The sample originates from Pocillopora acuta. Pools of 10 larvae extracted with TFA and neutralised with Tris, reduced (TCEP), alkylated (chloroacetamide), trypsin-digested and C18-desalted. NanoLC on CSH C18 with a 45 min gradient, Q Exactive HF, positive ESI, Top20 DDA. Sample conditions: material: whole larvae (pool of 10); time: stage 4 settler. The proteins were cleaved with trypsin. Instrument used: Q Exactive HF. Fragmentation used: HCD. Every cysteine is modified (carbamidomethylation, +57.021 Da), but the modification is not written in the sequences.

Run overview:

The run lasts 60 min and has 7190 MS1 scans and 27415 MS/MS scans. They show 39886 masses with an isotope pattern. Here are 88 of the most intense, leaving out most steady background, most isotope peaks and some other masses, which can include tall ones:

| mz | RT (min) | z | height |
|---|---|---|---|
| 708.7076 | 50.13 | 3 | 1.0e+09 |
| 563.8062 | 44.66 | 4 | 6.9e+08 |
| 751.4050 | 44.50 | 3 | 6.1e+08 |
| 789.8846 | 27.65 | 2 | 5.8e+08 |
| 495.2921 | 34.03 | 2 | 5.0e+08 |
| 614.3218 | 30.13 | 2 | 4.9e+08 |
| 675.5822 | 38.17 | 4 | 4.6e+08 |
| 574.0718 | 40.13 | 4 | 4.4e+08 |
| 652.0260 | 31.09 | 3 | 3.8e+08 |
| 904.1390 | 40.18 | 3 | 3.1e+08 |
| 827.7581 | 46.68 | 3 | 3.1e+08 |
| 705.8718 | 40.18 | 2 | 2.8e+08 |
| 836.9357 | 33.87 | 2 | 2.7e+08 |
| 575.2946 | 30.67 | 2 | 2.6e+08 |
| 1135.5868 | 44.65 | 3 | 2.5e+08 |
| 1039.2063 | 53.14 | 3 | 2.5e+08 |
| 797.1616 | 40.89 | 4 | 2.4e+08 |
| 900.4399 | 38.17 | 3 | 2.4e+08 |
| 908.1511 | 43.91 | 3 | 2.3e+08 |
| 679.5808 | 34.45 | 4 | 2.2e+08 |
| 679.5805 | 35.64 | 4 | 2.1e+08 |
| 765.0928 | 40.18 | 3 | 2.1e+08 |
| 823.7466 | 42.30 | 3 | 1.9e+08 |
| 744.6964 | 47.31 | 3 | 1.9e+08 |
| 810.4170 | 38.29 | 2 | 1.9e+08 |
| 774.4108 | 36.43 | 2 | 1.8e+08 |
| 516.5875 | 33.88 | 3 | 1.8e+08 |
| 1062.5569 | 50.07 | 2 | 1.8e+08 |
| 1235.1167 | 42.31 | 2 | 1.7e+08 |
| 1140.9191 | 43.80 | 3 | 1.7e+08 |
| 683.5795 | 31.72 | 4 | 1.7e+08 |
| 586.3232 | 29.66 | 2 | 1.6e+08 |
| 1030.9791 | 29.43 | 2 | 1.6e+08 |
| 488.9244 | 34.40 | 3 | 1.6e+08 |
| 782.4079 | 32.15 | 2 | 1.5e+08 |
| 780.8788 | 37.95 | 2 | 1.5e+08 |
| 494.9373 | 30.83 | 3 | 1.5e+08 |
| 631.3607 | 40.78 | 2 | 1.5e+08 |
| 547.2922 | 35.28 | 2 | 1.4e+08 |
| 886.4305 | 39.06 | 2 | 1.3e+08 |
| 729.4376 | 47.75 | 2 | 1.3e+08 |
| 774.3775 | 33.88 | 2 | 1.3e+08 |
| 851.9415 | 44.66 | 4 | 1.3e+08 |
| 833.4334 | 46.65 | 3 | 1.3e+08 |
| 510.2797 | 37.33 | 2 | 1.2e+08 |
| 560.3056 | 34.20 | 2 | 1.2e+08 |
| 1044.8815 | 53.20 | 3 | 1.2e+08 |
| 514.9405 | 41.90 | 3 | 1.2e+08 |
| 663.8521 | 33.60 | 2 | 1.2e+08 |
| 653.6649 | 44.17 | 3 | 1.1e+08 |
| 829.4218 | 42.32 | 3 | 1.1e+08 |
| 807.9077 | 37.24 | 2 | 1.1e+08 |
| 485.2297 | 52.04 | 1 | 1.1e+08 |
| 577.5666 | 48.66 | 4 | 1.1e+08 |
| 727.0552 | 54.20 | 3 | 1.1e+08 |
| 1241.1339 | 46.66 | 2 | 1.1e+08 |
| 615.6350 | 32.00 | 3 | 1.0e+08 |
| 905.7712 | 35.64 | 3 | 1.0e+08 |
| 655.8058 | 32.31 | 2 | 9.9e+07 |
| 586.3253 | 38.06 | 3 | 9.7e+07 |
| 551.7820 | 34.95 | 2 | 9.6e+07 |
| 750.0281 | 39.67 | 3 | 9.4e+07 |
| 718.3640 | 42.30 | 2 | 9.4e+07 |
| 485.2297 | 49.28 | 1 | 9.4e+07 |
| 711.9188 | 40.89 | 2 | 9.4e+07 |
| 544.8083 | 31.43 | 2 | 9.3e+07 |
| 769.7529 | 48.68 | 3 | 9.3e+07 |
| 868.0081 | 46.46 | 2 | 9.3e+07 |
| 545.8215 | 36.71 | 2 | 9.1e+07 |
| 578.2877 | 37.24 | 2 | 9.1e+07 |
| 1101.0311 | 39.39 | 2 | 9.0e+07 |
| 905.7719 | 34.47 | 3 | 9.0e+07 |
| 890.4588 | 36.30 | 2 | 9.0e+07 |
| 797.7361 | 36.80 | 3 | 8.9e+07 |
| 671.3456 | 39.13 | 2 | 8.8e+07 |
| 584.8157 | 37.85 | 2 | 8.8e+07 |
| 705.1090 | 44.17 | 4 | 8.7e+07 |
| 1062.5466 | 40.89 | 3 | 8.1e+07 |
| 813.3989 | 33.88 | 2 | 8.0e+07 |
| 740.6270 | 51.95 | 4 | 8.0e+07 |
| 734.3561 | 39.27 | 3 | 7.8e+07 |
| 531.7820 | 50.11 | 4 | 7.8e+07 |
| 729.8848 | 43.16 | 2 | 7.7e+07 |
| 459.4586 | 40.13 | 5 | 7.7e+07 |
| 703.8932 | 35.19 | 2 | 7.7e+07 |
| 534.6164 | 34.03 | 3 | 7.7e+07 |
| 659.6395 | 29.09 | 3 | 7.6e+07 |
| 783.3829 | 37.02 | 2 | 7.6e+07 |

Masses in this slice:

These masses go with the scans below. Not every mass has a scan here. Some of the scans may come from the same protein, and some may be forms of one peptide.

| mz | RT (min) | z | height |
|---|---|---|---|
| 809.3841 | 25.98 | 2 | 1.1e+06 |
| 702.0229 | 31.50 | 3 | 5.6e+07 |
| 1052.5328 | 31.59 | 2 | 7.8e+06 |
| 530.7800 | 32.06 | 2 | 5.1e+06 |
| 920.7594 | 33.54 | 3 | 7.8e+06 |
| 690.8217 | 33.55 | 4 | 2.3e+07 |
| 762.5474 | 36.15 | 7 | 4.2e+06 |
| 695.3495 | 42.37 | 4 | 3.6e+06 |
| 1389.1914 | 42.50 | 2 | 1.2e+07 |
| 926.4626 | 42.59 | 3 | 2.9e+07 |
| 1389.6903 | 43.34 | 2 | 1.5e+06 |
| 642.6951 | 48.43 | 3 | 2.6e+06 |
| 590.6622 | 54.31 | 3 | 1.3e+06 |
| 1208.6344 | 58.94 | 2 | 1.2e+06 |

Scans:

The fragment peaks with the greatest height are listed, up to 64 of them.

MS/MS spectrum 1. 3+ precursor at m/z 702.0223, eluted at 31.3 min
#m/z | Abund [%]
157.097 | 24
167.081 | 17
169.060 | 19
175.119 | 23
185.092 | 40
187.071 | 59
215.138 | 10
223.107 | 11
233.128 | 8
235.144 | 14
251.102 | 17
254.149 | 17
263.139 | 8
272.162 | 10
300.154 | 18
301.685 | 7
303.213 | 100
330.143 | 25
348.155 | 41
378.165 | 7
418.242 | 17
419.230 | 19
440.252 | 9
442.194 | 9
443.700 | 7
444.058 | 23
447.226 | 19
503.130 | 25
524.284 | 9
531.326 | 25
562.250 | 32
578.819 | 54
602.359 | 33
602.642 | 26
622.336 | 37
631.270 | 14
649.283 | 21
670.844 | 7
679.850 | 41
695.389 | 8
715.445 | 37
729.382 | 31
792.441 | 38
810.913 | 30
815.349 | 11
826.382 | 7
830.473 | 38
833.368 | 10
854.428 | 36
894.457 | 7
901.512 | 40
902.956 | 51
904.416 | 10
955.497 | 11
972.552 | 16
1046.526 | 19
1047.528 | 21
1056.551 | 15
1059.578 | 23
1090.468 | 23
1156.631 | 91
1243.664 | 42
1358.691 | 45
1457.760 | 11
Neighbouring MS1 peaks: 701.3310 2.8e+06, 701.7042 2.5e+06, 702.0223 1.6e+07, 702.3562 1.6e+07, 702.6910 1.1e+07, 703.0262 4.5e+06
Likeliest peptide: EGIPSYVDSPSAADLAIDKR
Certainty: 99%
Next best: none in contention
Protein: LamG-like jellyroll fold domain-containing protein (pdam_00006420, A0A3M6UY06, Pocillopora damicornis)
Identified fragments:
y2+ 303.213
y11+ 1156.631
b2+ 187.071
y11++ 578.819
y17++ 902.956
y13+ 1358.691
y12+ 1243.664
y13++ 679.850
internal PSY 348.155
internal PS 185.092
y8+ 901.512
y7+ 830.473
y12++ 622.336
y6+ 715.445
y16++ 854.428
y5+ 602.359
internal PSYVD 562.250
y14++ 729.382
y15++ 810.913
y4+ 531.326
internal PSY-H2O 330.143
internal PS-CO 157.097
y10+ 1059.578
y1+ 175.119
internal PSYVDS 649.283
b2-H2O+ 169.060
internal PSYV 447.226
b3+ 300.154
y3+ 418.242
internal PS-H2O 167.081
internal SY 251.102
y9+ 972.552
internal YV-CO 235.144
y14+ 1457.760
internal SY-CO 223.107
a3+ 272.162
internal PSAAD 442.194
internal YV 263.139
y5++ 301.685
y13-H2O++ 670.844
internal YVD 378.165

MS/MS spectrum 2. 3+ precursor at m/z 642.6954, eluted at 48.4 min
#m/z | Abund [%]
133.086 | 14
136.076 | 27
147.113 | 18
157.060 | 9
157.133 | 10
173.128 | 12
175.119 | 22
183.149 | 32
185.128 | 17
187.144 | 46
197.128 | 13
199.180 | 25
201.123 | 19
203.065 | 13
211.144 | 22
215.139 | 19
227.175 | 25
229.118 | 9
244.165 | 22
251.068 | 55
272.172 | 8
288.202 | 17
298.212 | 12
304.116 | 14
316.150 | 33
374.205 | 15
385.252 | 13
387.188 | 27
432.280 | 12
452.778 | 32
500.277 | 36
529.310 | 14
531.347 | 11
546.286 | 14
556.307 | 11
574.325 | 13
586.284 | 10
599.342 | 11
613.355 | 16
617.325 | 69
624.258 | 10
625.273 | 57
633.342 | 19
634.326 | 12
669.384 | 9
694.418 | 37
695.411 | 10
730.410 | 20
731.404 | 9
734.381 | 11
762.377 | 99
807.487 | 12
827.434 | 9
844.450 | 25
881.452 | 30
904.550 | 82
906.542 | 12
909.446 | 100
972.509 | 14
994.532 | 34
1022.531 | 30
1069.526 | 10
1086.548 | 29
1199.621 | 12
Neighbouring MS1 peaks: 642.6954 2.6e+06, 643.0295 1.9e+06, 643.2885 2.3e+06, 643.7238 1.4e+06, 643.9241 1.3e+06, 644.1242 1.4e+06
Likeliest peptide: RVTFEEFLPIYVTLAK
Certainty: 99%
Next best: none in contention
Protein: EF-hand domain-containing protein (pdam_00003671, A0A3M6V177, Pocillopora damicornis)
Identified fragments:
b7+ 909.446
b6+ 762.377
y8+ 904.550
y6+ 694.418
a8+ 994.532
y8++ 452.778
a7+ 881.452
b8+ 1022.531
Imm-Y 136.076
b5+ 633.342
y2-NH3+ 201.123
y1+ 147.113
internal PIY 374.205
internal PIYVT 574.325
y7+ 807.487
y4+ 432.280
a6+ 734.381
y5+ 531.347
y14-NH3++ 827.434
Likely co-fragmented peptide: SDIAILLINQNIAEEIR [z=3] - y1+ 175.119, b2+ 203.065, y2+ 288.202, b3+ 316.150, b4+ 387.188, y4+ 546.286, b6+ 613.355, y5+ 617.325, y6+ 730.410, y7+ 844.450, y8+ 972.509, y9+ 1086.548

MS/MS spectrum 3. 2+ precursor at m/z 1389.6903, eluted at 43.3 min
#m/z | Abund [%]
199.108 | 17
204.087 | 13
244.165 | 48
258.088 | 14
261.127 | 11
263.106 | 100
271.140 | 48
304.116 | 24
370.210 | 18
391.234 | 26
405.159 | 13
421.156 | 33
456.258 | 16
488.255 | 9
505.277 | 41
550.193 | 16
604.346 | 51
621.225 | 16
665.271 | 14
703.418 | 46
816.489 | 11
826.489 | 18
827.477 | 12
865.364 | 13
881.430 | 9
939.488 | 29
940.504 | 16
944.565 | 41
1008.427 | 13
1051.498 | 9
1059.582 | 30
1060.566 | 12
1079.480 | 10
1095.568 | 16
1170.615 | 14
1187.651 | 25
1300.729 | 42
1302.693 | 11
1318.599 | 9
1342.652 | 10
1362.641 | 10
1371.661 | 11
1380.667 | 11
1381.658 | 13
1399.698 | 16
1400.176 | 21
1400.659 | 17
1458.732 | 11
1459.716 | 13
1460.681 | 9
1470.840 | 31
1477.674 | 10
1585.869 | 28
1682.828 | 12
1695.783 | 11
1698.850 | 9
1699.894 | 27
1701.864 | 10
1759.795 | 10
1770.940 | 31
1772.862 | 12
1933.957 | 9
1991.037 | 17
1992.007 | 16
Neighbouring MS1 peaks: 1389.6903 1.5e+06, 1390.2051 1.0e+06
Likeliest peptide: GNVVEDSSGYANN[+0.9840]GILQDGAIVVNFPK
Certainty: 98%
Next best: none in contention
Protein: LamG-like jellyroll fold domain-containing protein (pdam_00006420, A0A3M6UY06, Pocillopora damicornis)
Identified fragments:
y5+ 604.346
y2+ 244.165
b3+ 271.140
y6+ 703.418
y12+ 1300.729
y9+ 944.565
y4+ 505.277
y14+ 1470.840
y17+ 1770.940
y10+ 1059.582
y15+ 1585.869
y16+ 1699.894
y3+ 391.234
y11+ 1187.651
b4+ 370.210
y19+ 1991.037
y11-NH3+ 1170.615
b10+ 1008.427
y7+ 816.489
p-H2O++ 1380.667
b11+ 1079.480
y4-NH3+ 488.255

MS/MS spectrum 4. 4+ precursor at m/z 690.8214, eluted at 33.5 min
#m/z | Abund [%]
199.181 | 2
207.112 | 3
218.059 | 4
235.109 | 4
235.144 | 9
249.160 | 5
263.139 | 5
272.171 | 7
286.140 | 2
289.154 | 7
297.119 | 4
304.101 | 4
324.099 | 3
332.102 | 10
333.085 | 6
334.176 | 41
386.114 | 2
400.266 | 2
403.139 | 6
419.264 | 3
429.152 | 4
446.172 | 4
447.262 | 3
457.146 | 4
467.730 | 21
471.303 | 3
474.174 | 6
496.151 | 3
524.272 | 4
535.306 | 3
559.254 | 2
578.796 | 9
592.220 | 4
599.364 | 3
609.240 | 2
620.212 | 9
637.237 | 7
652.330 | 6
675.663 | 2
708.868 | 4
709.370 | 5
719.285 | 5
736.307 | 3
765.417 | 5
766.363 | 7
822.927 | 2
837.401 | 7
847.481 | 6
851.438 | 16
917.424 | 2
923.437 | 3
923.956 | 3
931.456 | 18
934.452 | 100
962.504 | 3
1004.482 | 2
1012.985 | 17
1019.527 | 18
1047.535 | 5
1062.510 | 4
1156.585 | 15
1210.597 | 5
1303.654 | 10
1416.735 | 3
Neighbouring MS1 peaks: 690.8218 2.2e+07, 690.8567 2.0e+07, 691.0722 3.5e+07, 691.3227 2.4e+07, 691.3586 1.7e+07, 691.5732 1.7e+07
Likeliest peptide: CGNAAYVYCGDILFHGDTFQAKPR
Certainty: 99%
Next best: none in contention
Protein: LamG-like jellyroll fold domain-containing protein (pdam_00006420, A0A3M6UY06, Pocillopora damicornis)
Identified fragments:
internal AYV 334.176
y16++ 931.456
y9+ 1019.527
y17++ 1012.985
y15++ 851.438
y10+ 1156.585
y11+ 1303.654
b3+ 332.102
y10++ 578.796
internal YV-CO 235.144
b6-NH3+ 620.212
b6+ 637.237
y2+ 272.171
b5+ 474.174
y7+ 847.481
internal CGD 333.085
y11++ 652.330
b4+ 403.139
y13++ 765.417
internal YV 263.139
b7-NH3+ 719.285
y12++ M+1 709.370
b5-NH3+ 457.146
y12++ 708.868
b2+ 218.059
y18++ 1062.510
internal AY 235.109
internal CGDI 446.172
internal AY-CO 207.112
y4+ 471.303
y12+ 1416.735
internal YC 324.099
b7+ 736.307
internal YCGD 496.151
y5+ 599.364
y8+ 962.504
y3+ 400.266
internal GDI 286.140
b4-NH3+ 386.114
y14++ 822.927
y17+++ 675.663

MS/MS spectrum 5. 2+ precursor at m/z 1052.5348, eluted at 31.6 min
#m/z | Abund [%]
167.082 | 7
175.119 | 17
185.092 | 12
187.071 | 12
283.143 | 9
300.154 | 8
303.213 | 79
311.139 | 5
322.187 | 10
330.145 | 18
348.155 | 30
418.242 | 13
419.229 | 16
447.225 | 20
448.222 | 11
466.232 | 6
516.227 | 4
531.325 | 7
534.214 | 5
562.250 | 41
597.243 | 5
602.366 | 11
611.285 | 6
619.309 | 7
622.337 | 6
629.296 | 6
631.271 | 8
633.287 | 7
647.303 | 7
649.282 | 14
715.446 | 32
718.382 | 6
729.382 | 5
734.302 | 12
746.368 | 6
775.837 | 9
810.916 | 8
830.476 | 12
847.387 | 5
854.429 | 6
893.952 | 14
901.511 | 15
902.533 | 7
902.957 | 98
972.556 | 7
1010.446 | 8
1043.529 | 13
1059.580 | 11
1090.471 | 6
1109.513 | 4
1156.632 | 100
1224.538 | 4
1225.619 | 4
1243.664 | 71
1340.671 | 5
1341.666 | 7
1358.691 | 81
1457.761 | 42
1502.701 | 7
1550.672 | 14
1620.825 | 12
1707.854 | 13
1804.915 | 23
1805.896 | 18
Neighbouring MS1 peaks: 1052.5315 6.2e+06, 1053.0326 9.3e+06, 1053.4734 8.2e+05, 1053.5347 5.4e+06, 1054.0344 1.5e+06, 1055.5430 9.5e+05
The same neutral mass as scan 1, at another charge and at about the same time. Shared peaks include scan 1's y12+, y12++, y13+, y14+, y14++, y15++, y16++ and y17++.
Likeliest peptide: EGIPSYVDSPSAADLAIDKR
Certainty: 99%
Next best: none in contention
Protein: LamG-like jellyroll fold domain-containing protein (pdam_00006420, A0A3M6UY06, Pocillopora damicornis)
Identified fragments:
y11+ 1156.632
y17++ 902.957
y13+ 1358.691
y2+ 303.213
y12+ 1243.664
y14+ 1457.761
internal PSYVD 562.250
y6+ 715.446
internal PSY 348.155
y17+ 1804.915
internal PSYV 447.225
internal PSY-H2O 330.145
y1+ 175.119
y8+ 901.511
internal PSYVDS 649.282
y17-H2O++ 893.952
p-H2O++ 1043.529
y3+ 418.242
y16+ 1707.854
b2+ 187.071
y7+ 830.476
internal PS 185.092
y15+ 1620.825
y10+ 1059.580
y5+ 602.366
b3+ 300.154
y15++ 810.916
b6+ 647.303
internal PS-H2O 167.082
y9+ 972.556
b15+ 1502.701
a6+ 619.309
y4+ 531.325
y13-NH3+ 1341.666
y12++ 622.337
b7+ 746.368
b6-H2O+ 629.296
y16++ 854.429
a7+ 718.382
b5-H2O+ 466.232
y13-H2O+ 1340.671
y14++ 729.382

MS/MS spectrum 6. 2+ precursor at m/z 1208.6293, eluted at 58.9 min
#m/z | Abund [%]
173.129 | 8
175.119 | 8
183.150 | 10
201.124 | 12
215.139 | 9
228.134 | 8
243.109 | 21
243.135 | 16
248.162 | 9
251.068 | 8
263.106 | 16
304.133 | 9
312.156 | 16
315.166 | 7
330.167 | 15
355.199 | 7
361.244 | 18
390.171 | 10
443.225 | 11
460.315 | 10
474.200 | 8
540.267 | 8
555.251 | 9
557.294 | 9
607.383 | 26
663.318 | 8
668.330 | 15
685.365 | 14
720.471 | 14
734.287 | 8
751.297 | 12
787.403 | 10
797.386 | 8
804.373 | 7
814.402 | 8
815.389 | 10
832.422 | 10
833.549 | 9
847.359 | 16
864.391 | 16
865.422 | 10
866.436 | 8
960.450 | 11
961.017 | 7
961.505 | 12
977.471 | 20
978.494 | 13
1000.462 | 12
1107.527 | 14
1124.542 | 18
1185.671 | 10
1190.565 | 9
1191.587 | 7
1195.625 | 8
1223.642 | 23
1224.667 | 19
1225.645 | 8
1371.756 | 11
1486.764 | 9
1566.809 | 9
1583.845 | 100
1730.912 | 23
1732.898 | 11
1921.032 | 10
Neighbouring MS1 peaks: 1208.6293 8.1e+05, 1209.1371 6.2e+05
Likeliest peptide: LESLNQFPDFNNYLIFVLTK at M+1
Certainty: 99%
Next best: none in contention
Protein: Importin N-terminal domain-containing protein (pdam_00013158, A0A3M6UKZ4, Pocillopora damicornis)
Identified fragments:
y13+ 1583.845
y5+ 607.383
y14+ 1730.912
internal NQ 243.109
y3+ 361.244
b2+ 243.135
b3-H2O+ 312.156
b3+ 330.167
b6-NH3+ 668.330
y6+ 720.471
b6+ 685.365
y16-NH3++ 978.494
internal SL 201.124
internal SLNQ 443.225
y11+ 1371.756
y4+ 460.315
b7+ 832.422
b7-NH3+ 815.389
y2+ 248.162
b5+ 557.294
a2+ 215.139
y7+ 833.549
y13-NH3+ 1566.809
internal SL-CO 173.129
b7-H2O+ 814.402
internal PDFN 474.200
internal LN 228.134
b5-NH3+ 540.267
b10+ 1191.587
internal SLN 315.166

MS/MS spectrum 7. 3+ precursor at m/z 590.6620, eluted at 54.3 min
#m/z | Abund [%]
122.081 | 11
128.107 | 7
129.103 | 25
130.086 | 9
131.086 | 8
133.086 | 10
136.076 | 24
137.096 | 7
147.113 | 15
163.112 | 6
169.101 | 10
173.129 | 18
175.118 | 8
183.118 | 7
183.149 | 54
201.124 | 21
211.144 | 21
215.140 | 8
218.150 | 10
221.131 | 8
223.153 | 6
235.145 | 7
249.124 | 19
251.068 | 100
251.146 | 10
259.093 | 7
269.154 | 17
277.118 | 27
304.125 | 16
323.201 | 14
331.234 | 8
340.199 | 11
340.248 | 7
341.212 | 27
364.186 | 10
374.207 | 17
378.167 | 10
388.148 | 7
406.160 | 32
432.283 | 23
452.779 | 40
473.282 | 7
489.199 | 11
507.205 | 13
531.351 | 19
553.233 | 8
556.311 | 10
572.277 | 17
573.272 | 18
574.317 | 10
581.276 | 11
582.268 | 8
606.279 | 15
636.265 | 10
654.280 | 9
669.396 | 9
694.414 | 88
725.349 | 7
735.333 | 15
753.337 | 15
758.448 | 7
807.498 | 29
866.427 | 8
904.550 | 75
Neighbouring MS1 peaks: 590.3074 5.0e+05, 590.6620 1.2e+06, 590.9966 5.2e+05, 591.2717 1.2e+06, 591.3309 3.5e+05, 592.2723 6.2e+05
Compared with scan 2, the neutral mass is about 156.10 Da lighter. The peaks in common include that scan's y1+, y4+, y5+, y6+, y7+, y8+ and y8++. Shifted by that mass: that scan's b6+ to 606.279 (b5+ here), b8+ to 866.427 (b7+ here).
Likeliest peptide: VTFEEFLPIYVTLAK
Certainty: 99%
Next best: none in contention
Protein: EF-hand domain-containing protein (pdam_00003671, A0A3M6V177, Pocillopora damicornis)
Identified fragments:
y6+ 694.414
y8+ 904.550
y8++ 452.779
internal FEE 406.160
y7+ 807.498
y1-H2O+ 129.103
Imm-Y 136.076
y4+ 432.283
b2+ 201.124
y5+ 531.351
a2+ 173.129
internal PIY 374.207
b6-H2O+ 735.333
y1+ 147.113
b5+ 606.279
internal TFEE 507.205
internal YVT 364.186
y2+ 218.150
internal TFE 378.167
y1-NH3+ 130.086
y3+ 331.234
b7+ 866.427
internal FEEF 553.233
internal FEE-H2O 388.148

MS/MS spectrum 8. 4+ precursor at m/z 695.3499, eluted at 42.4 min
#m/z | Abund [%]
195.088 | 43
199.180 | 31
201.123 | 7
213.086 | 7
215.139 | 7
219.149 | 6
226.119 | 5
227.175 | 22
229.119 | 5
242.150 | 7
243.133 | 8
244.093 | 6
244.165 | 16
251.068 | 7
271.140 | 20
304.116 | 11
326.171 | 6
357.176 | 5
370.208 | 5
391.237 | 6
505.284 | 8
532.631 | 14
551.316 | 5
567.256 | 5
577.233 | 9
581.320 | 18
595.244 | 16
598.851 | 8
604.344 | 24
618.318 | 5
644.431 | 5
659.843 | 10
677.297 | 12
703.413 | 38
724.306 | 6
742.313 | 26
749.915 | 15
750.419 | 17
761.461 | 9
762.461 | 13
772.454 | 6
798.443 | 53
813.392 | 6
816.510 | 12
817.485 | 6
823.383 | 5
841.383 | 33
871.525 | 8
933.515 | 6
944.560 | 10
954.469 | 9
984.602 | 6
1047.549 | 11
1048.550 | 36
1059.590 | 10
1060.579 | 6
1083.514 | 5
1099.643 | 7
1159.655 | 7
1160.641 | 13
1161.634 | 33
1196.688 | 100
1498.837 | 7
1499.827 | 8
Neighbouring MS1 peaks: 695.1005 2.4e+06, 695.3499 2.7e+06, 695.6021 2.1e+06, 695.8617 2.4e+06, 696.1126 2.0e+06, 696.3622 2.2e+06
Likeliest peptide: GNVVEDSSGYANNGILQDGAIVVNFPK at M+1
Certainty: 70%
Next best: GNVVEDSSGYANN[+0.9840]GILQDGAIVVNFPK (15%)
A deamidated peptide is hard to tell from a heavier isotope of the unmodified one.
Protein: LamG-like jellyroll fold domain-containing protein (pdam_00006420, A0A3M6UY06, Pocillopora damicornis)
Identified fragments (first sequence):
y6+ 703.413
y5+ 604.344
b3+ 271.140
y2+ 244.165
y7+ 816.510
y9+ 944.560
y10+ 1059.590
y4+ 505.284
y3+ 391.237
b4+ 370.208

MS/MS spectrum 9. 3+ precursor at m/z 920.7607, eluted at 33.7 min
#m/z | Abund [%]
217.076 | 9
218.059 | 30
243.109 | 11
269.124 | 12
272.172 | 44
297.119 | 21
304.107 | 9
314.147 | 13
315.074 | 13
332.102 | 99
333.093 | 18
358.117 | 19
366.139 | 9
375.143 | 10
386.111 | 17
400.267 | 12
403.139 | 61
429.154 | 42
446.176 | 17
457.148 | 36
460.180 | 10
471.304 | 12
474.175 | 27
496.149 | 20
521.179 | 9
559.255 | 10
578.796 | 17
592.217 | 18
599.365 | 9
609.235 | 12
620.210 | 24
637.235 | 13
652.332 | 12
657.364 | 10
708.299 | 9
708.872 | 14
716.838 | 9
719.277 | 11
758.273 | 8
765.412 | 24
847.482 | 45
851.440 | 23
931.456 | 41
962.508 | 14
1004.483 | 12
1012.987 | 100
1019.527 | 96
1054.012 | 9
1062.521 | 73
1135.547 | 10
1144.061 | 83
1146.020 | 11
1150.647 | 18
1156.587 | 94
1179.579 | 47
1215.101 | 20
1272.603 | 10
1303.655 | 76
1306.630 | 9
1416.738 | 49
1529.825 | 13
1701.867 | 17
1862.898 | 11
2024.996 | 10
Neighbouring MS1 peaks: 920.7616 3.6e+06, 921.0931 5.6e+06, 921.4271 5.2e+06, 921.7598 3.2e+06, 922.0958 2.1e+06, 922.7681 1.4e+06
The same neutral mass as scan 4, at another charge and at about the same time. Recurring here: that scan's y11++, y12+, y12++, y13++, y15++, y16++, y17++ and y18++.
Likeliest peptide: CGNAAYVYCGDILFHGDTFQAKPR
Certainty: 99%
Next best: none in contention
Protein: LamG-like jellyroll fold domain-containing protein (pdam_00006420, A0A3M6UY06, Pocillopora damicornis)
Identified fragments:
y17++ 1012.987
b3+ 332.102
y9+ 1019.527
y10+ 1156.587
y19++ 1144.061
y11+ 1303.655
y18++ 1062.521
b4+ 403.139
y12+ 1416.738
y20++ 1179.579
y7+ 847.482
y2+ 272.172
y16++ 931.456
b5-NH3+ 457.148
b2+ 218.059
b5+ 474.175
y13++ 765.412
b6-NH3+ 620.210
y15++ 851.440
internal YCGD 496.149
y10++ 578.796
b4-NH3+ 386.111
y15+ 1701.867
y8+ 962.508
y12++ 708.872
y13+ 1529.825
internal GNAA 314.147
b3-NH3+ 315.074
b6+ 637.235
y3+ 400.267
y4+ 471.304
y11++ 652.332
b7-NH3+ 719.277
internal GNA 243.109
y19-NH3++ 1135.547
a4+ 375.143
a3+ 304.107
y18-NH3++ 1054.012
y5+ 599.365

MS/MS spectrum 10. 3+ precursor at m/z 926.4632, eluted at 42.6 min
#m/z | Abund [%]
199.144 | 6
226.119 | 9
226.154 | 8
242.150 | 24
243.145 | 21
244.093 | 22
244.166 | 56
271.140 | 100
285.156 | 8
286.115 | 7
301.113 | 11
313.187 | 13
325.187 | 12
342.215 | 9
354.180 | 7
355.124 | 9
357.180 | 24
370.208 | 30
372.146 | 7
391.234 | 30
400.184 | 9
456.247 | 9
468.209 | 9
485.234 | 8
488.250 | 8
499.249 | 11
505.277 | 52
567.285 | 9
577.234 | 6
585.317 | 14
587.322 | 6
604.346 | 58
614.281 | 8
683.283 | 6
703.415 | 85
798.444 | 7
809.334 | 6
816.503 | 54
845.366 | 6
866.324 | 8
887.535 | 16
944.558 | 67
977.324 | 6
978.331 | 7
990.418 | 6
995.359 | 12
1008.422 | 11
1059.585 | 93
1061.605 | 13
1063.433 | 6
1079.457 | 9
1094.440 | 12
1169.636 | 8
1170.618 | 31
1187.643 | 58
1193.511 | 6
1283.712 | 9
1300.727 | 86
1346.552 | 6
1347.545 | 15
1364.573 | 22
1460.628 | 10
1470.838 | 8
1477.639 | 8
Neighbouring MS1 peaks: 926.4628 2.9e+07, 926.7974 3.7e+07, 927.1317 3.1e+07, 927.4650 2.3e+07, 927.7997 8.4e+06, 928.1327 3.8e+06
Compared with scan 3, this peptide measures about 1.00 Da lighter. Recurring here: scan 3's y5+, y6+, y7+, y9+, y10+, y11+, y12+ and y14+.
Likeliest peptide: GNVVEDSSGYANNGILQDGAIVVNFPK
Certainty: 99%
Next best: none in contention
Protein: LamG-like jellyroll fold domain-containing protein (pdam_00006420, A0A3M6UY06, Pocillopora damicornis)
Identified fragments:
b3+ 271.140
y10+ 1059.585
y12+ 1300.727
y6+ 703.415
y9+ 944.558
y5+ 604.346
y11+ 1187.643
y2+ 244.166
y7+ 816.503
y4+ 505.277
y11-NH3+ 1170.618
y3+ 391.234
b4+ 370.208
internal LQ 242.150
internal LQD 357.180
internal QD 244.093
b14+ 1364.573
a3+ 243.145
y8+ 887.535
b14-NH3+ 1347.545
y11-H2O++ 585.317
internal NVV 313.187
b10+ 1008.422
b5+ 499.249
internal QDG 301.113
b15-NH3+ 1460.628
a4+ 342.215
y12-NH3+ 1283.712
b11+ 1079.457
y11-H2O+ 1169.636
internal NGI 285.156
b6+ 614.281
y14+ 1470.838
y4-NH3+ 488.250
y2-H2O+ 226.154
internal NNG 286.115
internal VV 199.144
b14-H2O+ 1346.552
b9+ 845.366
b10-H2O+ 990.418
y5-NH3+ 587.322
b12+ 1193.511

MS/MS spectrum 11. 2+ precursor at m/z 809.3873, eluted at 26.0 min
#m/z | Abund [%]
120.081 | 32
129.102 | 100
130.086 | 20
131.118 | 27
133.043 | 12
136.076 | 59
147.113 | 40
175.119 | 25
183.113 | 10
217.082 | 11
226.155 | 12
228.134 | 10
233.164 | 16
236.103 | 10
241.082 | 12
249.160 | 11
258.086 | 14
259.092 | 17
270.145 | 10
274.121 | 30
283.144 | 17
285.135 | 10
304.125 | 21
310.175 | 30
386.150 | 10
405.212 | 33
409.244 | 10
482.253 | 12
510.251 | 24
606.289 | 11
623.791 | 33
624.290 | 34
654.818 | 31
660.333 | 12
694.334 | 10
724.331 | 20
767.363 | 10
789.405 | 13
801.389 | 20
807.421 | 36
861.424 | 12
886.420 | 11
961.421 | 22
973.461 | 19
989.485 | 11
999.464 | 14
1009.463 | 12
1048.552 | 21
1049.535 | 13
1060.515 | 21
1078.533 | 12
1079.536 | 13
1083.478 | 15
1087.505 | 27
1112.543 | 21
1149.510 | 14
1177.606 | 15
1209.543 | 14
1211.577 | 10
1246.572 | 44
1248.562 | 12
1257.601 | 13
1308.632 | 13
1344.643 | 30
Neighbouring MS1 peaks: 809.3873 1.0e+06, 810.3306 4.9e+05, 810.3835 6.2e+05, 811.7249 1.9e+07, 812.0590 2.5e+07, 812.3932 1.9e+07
Likeliest peptide: LCSGLNSEANYVYK
Certainty: 90%
Next best: none in contention
Protein: WSC domain-containing protein (pdam_00005637, A0A3M6V5I4, Pocillopora damicornis)
Identified fragments:
y1-H2O+ 129.102
Imm-Y 136.076
y1+ 147.113
y12+ 1344.643
y2+ 310.175
b2+ 274.121
y9+ 1087.505
y1-NH3+ 130.086
y8+ 973.461
y11+ 1257.601
Imm-C(cam) 133.043
y3+ 409.244
Likely co-fragmented peptide: ICVHPSIPSSVPCQEQETQVK [z=3] - b4+ 510.251, b6+ 694.334, b7+ 807.421, y8+ 989.485, b10+ 1078.533, b11+ 1177.606, y10+ 1246.572

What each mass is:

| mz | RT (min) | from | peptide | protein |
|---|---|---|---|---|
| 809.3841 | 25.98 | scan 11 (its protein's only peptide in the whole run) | LCSGLNSEANYVYK | WSC domain-containing protein (A0A3M6V5I4) (rests on one peptide) |
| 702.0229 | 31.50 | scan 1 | EGIPSYVDSPSAADLAIDKR | LamG-like jellyroll fold domain-containing protein (A0A3M6UY06) |
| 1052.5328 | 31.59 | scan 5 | EGIPSYVDSPSAADLAIDKR | LamG-like jellyroll fold domain-containing protein (A0A3M6UY06) |
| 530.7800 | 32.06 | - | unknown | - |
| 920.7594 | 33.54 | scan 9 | CGNAAYVYCGDILFHGDTFQAKPR | LamG-like jellyroll fold domain-containing protein (A0A3M6UY06) |
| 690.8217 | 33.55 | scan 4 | CGNAAYVYCGDILFHGDTFQAKPR | LamG-like jellyroll fold domain-containing protein (A0A3M6UY06) |
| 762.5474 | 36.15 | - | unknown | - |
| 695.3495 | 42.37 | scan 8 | GNVVEDSSGYANNGILQDGAIVVNFPK at M+1 (uncertain) | LamG-like jellyroll fold domain-containing protein (A0A3M6UY06) |
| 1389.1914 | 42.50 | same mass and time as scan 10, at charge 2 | GNVVEDSSGYANNGILQDGAIVVNFPK | LamG-like jellyroll fold domain-containing protein (A0A3M6UY06) |
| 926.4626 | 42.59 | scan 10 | GNVVEDSSGYANNGILQDGAIVVNFPK | LamG-like jellyroll fold domain-containing protein (A0A3M6UY06) |
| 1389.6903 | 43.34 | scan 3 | GNVVEDSSGYANN[+0.9840]GILQDGAIVVNFPK | LamG-like jellyroll fold domain-containing protein (A0A3M6UY06) |
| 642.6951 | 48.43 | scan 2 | RVTFEEFLPIYVTLAK | EF-hand domain-containing protein (A0A3M6V177) |
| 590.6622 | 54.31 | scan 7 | VTFEEFLPIYVTLAK | EF-hand domain-containing protein (A0A3M6V177) |
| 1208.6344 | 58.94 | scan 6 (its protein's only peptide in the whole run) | LESLNQFPDFNNYLIFVLTK at M+1 | Importin N-terminal domain-containing protein (A0A3M6UKZ4) (rests on one peptide) |

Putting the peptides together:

- Scans 1, 3, 4, 5, 8, 9 and 10: 3 peptides of LamG-like jellyroll fold domain-containing protein (pdam_00006420, A0A3M6UY06, Pocillopora damicornis). These scans cover residues 36-55, 67-93 and 96-119 of its 337 residues.
- Scans 2 and 7: 2 peptides of EF-hand domain-containing protein (pdam_00003671, A0A3M6V177, Pocillopora damicornis). These scans cover residues 62-77 of its 147 residues.